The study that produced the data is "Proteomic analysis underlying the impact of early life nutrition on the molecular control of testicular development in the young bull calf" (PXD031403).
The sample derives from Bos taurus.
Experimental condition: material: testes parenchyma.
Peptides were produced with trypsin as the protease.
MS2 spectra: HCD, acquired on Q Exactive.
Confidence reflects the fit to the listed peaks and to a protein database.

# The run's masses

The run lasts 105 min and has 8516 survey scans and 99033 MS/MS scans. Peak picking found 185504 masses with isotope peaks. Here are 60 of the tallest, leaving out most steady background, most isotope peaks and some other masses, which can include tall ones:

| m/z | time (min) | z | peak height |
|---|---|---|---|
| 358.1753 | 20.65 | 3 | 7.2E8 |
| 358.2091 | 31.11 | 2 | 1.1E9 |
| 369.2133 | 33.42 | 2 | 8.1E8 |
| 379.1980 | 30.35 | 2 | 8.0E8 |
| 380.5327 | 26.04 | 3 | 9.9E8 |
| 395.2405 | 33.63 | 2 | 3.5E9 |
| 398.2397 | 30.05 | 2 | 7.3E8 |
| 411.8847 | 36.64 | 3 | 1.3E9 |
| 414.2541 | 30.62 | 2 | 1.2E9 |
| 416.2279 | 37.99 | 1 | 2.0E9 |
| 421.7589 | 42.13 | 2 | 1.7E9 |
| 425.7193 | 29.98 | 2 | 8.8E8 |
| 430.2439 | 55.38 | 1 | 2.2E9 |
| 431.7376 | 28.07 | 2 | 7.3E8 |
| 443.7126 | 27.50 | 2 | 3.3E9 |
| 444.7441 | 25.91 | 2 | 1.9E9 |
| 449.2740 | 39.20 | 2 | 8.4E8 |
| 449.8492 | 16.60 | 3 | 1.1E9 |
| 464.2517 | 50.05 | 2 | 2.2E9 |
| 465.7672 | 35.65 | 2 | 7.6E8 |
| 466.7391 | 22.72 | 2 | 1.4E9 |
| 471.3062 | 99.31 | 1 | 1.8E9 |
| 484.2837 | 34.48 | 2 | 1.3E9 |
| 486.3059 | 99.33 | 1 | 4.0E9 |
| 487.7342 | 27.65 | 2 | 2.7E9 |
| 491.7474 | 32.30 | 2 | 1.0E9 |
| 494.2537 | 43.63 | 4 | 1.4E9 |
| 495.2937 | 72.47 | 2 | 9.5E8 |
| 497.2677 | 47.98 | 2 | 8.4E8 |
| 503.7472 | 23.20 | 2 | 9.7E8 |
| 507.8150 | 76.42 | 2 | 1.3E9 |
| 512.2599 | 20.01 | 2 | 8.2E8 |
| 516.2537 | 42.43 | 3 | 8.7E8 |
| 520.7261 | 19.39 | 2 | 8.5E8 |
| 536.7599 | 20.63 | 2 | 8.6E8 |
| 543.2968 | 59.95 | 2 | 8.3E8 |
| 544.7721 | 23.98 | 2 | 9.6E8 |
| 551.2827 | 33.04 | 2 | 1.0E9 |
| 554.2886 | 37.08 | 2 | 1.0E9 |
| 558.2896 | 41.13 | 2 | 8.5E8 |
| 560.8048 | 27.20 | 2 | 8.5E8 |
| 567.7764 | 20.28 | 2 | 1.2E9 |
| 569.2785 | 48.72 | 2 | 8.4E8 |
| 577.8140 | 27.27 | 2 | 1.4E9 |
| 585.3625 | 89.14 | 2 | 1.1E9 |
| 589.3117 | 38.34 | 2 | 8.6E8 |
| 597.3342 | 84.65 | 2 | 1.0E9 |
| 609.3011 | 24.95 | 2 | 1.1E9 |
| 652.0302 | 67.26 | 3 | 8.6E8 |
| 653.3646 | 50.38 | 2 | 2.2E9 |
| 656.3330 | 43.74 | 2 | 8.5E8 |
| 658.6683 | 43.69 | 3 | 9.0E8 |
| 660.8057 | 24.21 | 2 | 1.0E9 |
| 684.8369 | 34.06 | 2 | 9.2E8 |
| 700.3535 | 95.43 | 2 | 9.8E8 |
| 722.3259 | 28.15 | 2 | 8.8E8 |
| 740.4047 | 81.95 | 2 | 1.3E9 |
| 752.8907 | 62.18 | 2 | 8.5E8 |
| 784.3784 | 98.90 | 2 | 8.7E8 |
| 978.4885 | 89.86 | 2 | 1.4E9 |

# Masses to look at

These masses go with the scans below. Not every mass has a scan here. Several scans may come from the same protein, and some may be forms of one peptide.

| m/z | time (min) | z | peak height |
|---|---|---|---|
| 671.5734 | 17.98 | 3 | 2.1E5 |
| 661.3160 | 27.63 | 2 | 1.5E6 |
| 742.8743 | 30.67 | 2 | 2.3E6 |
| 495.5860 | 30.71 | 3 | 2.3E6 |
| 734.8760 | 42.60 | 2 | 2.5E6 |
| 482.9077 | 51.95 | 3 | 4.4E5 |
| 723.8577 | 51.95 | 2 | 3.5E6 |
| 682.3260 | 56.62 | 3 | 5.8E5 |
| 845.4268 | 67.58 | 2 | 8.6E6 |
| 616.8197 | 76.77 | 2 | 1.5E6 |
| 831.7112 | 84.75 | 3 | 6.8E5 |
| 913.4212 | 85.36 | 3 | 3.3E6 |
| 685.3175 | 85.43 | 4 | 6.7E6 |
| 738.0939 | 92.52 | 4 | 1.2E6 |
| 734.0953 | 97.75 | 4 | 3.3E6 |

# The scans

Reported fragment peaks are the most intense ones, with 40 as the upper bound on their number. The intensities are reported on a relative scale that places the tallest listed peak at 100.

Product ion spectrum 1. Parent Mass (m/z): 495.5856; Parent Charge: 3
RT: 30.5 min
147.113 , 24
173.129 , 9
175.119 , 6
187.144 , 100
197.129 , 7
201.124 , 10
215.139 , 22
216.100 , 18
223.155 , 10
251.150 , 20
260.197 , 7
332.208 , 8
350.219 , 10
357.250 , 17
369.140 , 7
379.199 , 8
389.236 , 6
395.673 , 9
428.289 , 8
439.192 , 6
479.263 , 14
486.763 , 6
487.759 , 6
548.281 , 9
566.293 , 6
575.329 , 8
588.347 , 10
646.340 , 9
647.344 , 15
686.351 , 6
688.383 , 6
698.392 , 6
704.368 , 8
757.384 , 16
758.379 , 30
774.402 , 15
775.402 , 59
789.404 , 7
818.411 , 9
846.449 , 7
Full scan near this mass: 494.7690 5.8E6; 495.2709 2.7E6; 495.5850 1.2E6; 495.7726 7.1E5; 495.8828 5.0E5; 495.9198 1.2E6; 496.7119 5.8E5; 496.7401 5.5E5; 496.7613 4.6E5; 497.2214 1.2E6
Rank 1: HLVESTNEM(ox)APLK
How sure: 99%
Not ruled out: -
Source protein: UDP-glucose ceramide glucosyltransferase-like 1 (UGGT1, A0AAA9TE87)
What each peak is:
- 147.113: y1 +K
- 260.197: y2 +L
- 357.250: y3 +P
- 428.289: y4 +A
- 575.329: y5 +M(ox)
- 704.368: y6 +E
- 818.411: y7 +N
- 251.150: b2 +HL
- 350.219: b3 +V
- 479.263: b4 +E
- 566.293: b5 +S
- 686.351: y6-H2O
- 332.208: b3-H2O
- 548.281: b5-H2O
- 223.155: a2

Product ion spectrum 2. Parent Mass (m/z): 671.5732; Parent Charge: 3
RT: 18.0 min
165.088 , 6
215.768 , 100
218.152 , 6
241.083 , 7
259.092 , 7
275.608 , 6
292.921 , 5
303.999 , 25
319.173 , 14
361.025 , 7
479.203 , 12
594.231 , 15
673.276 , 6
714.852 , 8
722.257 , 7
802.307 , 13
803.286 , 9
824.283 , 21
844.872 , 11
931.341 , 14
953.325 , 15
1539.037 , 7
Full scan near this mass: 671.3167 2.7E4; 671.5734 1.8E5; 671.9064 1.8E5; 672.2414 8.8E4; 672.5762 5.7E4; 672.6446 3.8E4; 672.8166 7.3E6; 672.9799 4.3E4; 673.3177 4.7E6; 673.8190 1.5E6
Rank 1: FSHDGEEEEEDDDC(cam)GSR
How sure: 90%
Not ruled out: -
Source protein: Zinc finger CCCH domain-containing protein 14 (ZC3H14, Q3ZC82)
What each peak is:
- 319.173: y3 +GSR
- 479.203: y4 +C(cam)
- 594.231: y5 +D
- 824.283: y7 +DD
- 953.325: y8 +E
- 802.307: b7
- 931.341: b8 +E

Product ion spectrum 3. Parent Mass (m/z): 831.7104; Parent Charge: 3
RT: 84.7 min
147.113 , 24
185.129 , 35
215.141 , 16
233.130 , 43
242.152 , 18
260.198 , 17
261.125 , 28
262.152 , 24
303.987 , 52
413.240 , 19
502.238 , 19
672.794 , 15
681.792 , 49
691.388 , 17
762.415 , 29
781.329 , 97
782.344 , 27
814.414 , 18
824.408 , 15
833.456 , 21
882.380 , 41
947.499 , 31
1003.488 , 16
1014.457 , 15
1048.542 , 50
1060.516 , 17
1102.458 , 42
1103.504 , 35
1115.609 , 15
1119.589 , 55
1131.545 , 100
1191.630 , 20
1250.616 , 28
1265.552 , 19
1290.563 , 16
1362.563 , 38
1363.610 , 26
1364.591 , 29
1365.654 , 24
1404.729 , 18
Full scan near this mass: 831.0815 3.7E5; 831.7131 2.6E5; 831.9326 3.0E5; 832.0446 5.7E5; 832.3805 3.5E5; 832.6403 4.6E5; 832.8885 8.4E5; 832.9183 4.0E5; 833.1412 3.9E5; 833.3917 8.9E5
Rank 1: ELRDFNLDGAPYGYTPFC(cam)DSR
How sure: 90%
Not ruled out: -
Source protein: UDP-glucose ceramide glucosyltransferase-like 1 (UGGT1, A0AAA9TE87)
What each peak is:
- 262.152: y2 +SR
- 781.329: y6
- 882.380: y7 +T
- 1102.458: y9 +GY
- 1362.563: y11 +PY
- 681.792: y11++
- 1003.488: b8
- 502.238: b8++
- 1060.516: b9 +G
- 1131.545: b10 +A
- 672.794: y11-H2O++
- 215.141: a2
Looks chimeric with: LALDMATNAAC(cam)ASLLK, charge 2, m/z 831.93; its peaks: y1 147.113, b2 185.129, y2 260.198, b4 413.240, y7 762.415, y8 833.456, y9 947.499, y10 1048.542, y11 1119.589, y12 1250.616, y13 1365.654

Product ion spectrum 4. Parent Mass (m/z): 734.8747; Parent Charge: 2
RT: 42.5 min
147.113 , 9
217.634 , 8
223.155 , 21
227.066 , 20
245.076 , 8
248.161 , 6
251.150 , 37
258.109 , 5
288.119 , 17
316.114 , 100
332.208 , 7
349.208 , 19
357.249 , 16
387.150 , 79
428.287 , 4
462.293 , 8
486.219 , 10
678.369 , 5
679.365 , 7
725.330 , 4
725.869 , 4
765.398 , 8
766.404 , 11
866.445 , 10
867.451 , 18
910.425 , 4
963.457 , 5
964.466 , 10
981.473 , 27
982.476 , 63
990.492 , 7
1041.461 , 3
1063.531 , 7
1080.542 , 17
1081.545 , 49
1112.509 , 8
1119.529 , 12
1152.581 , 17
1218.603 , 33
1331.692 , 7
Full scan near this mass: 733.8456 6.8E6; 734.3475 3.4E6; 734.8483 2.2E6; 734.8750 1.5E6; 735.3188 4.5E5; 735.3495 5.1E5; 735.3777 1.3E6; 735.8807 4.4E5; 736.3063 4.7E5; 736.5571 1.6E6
Compared with scan 1, the neutral mass is about 16.00 Da lighter. Recurring here: scan 1's b2, y1, y3 and y4.
Rank 1: HLVESTNEMAPLK
How sure: 99%
Not ruled out: -
Source protein: UDP-glucose ceramide glucosyltransferase-like 1 (UGGT1, A0AAA9TE87)
What each peak is:
- 147.113: y1 +K
- 357.249: y3 +PL
- 428.287: y4 +A
- 990.492: y9
- 1119.529: y10 +E
- 1218.603: y11 +V
- 1331.692: y12 +L
- 251.150: b2 +HL
- 910.425: b8
- 1041.461: b9 +M
- 1112.509: b10 +A
- 332.208: b3-H2O
- 223.155: a2
- 725.869: precursor-H2O++

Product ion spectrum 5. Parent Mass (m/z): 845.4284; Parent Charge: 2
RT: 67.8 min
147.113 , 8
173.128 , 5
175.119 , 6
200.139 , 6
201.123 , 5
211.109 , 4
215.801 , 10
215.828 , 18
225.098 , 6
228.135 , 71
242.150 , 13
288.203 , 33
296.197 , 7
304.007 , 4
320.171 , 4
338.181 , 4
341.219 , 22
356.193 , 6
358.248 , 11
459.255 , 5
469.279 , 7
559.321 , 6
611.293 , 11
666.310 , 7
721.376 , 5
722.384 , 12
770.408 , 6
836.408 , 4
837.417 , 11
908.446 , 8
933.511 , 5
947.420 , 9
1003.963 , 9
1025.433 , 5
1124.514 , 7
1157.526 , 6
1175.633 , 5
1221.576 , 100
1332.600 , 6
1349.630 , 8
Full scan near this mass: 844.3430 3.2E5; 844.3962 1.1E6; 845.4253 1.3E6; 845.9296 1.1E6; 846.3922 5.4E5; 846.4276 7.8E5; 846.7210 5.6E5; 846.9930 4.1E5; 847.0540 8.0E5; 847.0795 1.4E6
Rank 1: LNIQPSEADYGVDIR
How sure: 99%
Not ruled out: -
Source protein: UDP-glucose ceramide glucosyltransferase-like 1 (UGGT1, A0AAA9TE87)
What each peak is:
- 175.119: y1 +R
- 288.203: y2 +I
- 559.321: y5 +GVD
- 722.384: y6 +Y
- 837.417: y7 +D
- 908.446: y8 +A
- 1124.514: y10 +SE
- 1221.576: y11 +P
- 611.293: y11++
- 1349.630: y12 +Q
- 228.135: b2 +LN
- 341.219: b3 +I
- 469.279: b4 +Q
- 1332.600: y12-NH3
- 666.310: y12-H2O++
- 211.109: b2-NH3
- 200.139: a2
- 242.150: int. IQ
- 356.193: int. NIQ

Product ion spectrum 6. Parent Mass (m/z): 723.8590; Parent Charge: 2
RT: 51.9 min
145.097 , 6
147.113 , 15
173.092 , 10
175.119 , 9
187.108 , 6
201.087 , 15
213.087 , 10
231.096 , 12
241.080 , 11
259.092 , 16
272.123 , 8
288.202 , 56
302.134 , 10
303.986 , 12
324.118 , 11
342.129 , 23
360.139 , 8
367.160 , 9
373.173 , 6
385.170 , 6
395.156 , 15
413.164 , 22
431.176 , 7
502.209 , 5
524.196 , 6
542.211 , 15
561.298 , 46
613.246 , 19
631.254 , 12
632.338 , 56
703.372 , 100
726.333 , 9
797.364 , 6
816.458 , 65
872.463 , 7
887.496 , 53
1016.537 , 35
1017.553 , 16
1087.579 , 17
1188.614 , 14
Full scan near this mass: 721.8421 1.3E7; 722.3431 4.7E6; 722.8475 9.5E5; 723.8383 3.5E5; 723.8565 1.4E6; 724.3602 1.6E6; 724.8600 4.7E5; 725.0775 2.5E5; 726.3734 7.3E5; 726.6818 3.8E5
Rank 1: EETAEALAAGTDIR
How sure: 99%
Not ruled out: -
Source protein: UDP-glucose ceramide glucosyltransferase-like 1 (UGGT1, A0AAA9TE87)
What each peak is:
- 175.119: y1 +R
- 288.202: y2 +I
- 561.298: y5 +GTD
- 632.338: y6 +A
- 703.372: y7 +A
- 816.458: y8 +L
- 887.496: y9 +A
- 1016.537: y10 +E
- 1087.579: y11 +A
- 1188.614: y12 +T
- 259.092: b2 +EE
- 360.139: b3 +T
- 431.176: b4 +A
- 631.254: b6 +EA
- 241.080: b2-H2O
- 342.129: b3-H2O
- 413.164: b4-H2O
- 542.211: b5-H2O
- 613.246: b6-H2O
- 726.333: b7-H2O
- 797.364: b8-H2O
- 231.096: a2
- 145.097: int. TA-CO
- 173.092: int. TA
- 201.087: int. AE
- 272.123: int. AEA
- 302.134: int. ETA
- 373.173: int. TAEA

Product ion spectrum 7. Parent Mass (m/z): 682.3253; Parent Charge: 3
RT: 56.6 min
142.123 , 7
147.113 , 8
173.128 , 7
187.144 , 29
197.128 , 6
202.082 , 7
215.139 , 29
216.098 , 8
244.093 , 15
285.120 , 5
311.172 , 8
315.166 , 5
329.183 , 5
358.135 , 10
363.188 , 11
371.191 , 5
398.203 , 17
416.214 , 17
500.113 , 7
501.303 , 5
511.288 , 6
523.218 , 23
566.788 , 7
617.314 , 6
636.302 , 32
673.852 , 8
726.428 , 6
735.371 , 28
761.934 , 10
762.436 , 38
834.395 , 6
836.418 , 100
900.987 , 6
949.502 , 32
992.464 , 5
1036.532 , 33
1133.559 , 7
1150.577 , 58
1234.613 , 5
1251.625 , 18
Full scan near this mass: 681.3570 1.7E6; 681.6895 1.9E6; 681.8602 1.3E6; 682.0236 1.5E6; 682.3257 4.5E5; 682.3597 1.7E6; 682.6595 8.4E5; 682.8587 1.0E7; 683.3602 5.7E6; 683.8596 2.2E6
Rank 1: APLNAPC(cam)SLESASQDTEVR
How sure: 60%
Not ruled out: -
Source protein: Tyrosine-protein phosphatase non-receptor type (PTPN1, A0AAA9TFV5), if the peptide is right
What each peak is:
- 834.395: y7
- 992.464: y9 +SA
- 1234.613: y11 +LE

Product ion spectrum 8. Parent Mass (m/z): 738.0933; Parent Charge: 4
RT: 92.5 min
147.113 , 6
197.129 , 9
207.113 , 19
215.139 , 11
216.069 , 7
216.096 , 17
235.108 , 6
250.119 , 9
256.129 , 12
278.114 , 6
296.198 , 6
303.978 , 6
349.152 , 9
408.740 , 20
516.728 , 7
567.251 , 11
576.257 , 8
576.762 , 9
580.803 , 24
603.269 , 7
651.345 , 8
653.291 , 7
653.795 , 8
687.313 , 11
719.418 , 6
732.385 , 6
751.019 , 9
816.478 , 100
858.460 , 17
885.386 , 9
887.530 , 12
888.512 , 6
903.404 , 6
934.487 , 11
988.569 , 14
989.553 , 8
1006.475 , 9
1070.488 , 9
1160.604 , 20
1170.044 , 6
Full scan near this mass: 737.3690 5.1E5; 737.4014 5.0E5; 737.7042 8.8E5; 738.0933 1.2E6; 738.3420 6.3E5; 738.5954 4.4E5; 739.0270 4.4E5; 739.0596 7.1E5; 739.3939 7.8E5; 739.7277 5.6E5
Rank 1: AYNYVAQEVDDYHAFQILTHM(ox)YNK
How sure: 60%
Not ruled out: -
Source protein: UDP-glucose ceramide glucosyltransferase-like 1 (UGGT1, A0AAA9TE87), if the peptide is right
What each peak is:
- 147.113: y1 +K
- 1070.488: y17++
- 1170.044: y19++ +AQ
- 235.108: b2 +AY
- 349.152: b3 +N
- 207.113: a2

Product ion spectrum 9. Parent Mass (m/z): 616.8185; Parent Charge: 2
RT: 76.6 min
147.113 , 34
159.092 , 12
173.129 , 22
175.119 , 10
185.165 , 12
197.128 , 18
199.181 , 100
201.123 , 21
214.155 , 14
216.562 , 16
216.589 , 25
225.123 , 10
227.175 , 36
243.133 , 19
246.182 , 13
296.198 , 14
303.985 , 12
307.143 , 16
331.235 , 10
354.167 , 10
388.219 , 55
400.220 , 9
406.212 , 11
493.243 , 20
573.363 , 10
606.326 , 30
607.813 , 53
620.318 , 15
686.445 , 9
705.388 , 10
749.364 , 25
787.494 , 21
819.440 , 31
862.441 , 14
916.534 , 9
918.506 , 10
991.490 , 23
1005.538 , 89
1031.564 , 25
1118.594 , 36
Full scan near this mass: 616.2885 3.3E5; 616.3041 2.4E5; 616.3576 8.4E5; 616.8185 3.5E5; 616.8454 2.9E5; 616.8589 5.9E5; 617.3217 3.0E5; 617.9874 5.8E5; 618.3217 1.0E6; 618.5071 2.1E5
Rank 1: QLELENLMSR
How sure: 99%
Not ruled out: -
Source protein: Tyrosine-protein phosphatase non-receptor type (PTPN1, A0AAA9TFV5)
What each peak is:
- 175.119: y1 +R
- 620.318: y5
- 749.364: y6 +E
- 862.441: y7 +L
- 991.490: y8 +E
- 225.123: b2-NH3
- 354.167: b3-NH3
- 214.155: a2
- 607.813: precursor-H2O++
Looks chimeric with: LSDETLLEIAK, charge 2, m/z 616.34; its peaks: y1 147.113, b2 201.123, y3 331.235, y5 573.363, y6 686.445, y7 787.494, y8 916.534, y9 1031.564, y10 1118.594

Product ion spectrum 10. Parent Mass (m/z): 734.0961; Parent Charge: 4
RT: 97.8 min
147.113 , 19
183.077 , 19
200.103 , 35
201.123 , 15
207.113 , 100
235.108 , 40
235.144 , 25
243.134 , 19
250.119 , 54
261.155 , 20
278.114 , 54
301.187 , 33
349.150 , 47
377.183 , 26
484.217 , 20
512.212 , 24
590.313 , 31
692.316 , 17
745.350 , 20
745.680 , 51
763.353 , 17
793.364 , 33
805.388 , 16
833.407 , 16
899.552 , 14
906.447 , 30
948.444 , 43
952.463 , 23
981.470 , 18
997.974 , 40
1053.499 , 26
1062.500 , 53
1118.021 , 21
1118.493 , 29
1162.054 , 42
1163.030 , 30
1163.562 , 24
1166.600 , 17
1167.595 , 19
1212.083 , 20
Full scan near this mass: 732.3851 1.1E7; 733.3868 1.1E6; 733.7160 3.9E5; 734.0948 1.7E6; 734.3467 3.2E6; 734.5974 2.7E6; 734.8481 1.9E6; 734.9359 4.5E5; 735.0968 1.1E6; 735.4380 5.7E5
Rank 1: AYNYVAQEVDDYHAFQILTHMYNK
How sure: 98%
Not ruled out: -
Source protein: UDP-glucose ceramide glucosyltransferase-like 1 (UGGT1, A0AAA9TE87)
What each peak is:
- 147.113: y1 +K
- 261.155: y2 +N
- 692.316: y5 +HMY
- 793.364: y6 +T
- 906.447: y7 +L
- 833.407: y13++
- 948.444: y15++ +DD
- 997.974: y16++ +V
- 1062.500: y17++ +E
- 1162.054: y19++ +AQ
- 235.108: b2 +AY
- 349.150: b3 +N
- 512.212: b4 +Y
- 1053.499: y17-H2O++
- 1118.021: y18-NH3++
- 207.113: a2
- 484.217: a4
- 200.103: int. AQ
- 250.119: int. YN-CO
- 278.114: int. YN
- 377.183: int. NYV

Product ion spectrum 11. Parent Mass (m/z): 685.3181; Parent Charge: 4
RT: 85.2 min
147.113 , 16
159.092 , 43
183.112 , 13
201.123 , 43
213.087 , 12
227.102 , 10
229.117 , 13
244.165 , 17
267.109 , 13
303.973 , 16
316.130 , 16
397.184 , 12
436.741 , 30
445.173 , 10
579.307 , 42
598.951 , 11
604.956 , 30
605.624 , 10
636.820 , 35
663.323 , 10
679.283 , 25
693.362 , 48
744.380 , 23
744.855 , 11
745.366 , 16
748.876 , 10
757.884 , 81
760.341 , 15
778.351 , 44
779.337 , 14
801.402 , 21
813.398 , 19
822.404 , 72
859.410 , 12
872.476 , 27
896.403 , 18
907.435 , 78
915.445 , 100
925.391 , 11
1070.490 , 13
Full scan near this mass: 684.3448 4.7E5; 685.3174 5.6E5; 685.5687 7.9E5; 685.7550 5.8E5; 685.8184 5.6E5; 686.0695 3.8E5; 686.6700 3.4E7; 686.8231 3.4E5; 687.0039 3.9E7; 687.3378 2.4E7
Rank 1: EHPWEVM(ox)PDLYFYRDPEEIEK
How sure: 99%
Not ruled out: -
Source protein: Small ribosomal subunit protein uS2 (RPSA, P26452)
What each peak is:
- 147.113: y1 +K
- 744.380: y6
- 859.410: y7 +D
- 663.323: y10++ +FYR
- 744.855: y11++ +Y
- 801.402: y12++ +L
- 907.435: y14++ +PD
- 267.109: b2 +EH
- 679.283: b5 +PWE
- 778.351: b6 +V
- 925.391: b7 +M(ox)
- 760.341: b6-H2O
- 159.092: Imm-W

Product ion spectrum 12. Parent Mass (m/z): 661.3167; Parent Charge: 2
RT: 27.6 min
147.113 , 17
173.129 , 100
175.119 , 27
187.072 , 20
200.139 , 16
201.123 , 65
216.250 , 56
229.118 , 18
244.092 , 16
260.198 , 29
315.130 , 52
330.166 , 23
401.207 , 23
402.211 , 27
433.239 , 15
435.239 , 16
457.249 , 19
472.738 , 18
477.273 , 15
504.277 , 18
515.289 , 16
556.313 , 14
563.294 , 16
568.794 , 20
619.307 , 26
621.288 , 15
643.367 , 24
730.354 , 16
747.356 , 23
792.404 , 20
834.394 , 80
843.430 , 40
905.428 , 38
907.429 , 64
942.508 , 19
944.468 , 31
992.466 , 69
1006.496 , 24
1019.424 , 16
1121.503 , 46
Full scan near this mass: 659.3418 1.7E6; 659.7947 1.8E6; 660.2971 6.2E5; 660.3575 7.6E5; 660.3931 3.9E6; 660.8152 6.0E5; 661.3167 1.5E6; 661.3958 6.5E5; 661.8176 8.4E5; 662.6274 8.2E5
Rank 1: SLESASQDTEVR
How sure: 99%
Not ruled out: -
Source protein: Tyrosine-protein phosphatase non-receptor type (PTPN1, A0AAA9TFV5)
What each peak is:
- 175.119: y1 +R
- 504.277: y4 +TEV
- 619.307: y5 +D
- 747.356: y6 +Q
- 834.394: y7 +S
- 905.428: y8 +A
- 992.466: y9 +S
- 1121.503: y10 +E
- 201.123: b2 +SL
- 330.166: b3 +E
- 173.129: a2
- 229.118: int. EV
- 244.092: int. QD

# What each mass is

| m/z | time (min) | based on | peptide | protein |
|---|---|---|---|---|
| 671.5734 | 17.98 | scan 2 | FSHDGEEEEEDDDC(cam)GSR | ZC3H14 |
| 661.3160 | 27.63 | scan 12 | SLESASQDTEVR | PTPN1 |
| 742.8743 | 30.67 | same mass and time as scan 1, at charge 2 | HLVESTNEM(ox)APLK | UGGT1 |
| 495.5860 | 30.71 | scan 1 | HLVESTNEM(ox)APLK | UGGT1 |
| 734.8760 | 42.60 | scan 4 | HLVESTNEMAPLK | UGGT1 |
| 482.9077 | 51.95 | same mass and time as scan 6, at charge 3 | EETAEALAAGTDIR | UGGT1 |
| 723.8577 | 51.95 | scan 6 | EETAEALAAGTDIR | UGGT1 |
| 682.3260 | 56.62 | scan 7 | APLNAPC(cam)SLESASQDTEVR (uncertain) | PTPN1, if the peptide is right |
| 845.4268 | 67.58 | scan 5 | LNIQPSEADYGVDIR | UGGT1 |
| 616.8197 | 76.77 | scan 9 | QLELENLMSR | PTPN1 |
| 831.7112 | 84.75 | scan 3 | ELRDFNLDGAPYGYTPFC(cam)DSR | UGGT1 |
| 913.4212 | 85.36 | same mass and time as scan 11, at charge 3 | EHPWEVM(ox)PDLYFYRDPEEIEK | RPSA |
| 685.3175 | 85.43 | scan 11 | EHPWEVM(ox)PDLYFYRDPEEIEK | RPSA |
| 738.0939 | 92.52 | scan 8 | AYNYVAQEVDDYHAFQILTHM(ox)YNK (uncertain) | UGGT1, if the peptide is right |
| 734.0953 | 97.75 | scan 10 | AYNYVAQEVDDYHAFQILTHMYNK | UGGT1 |

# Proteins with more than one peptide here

- Scans 1, 3, 4, 5, 6 and 10: 5 peptides of UDP-glucose ceramide glucosyltransferase-like 1 (UGGT1, A0AAA9TE87). These scans cover residues 307-319, 440-454, 554-577, 836-849 and 1380-1400 of its 1567 residues. Scan 8 may belong here too.
- Scans 9 and 12: 2 peptides of Tyrosine-protein phosphatase non-receptor type (PTPN1, A0AAA9TFV5). These scans cover residues 157-166 and 361-372 of its 429 residues. Scan 7 may belong here too.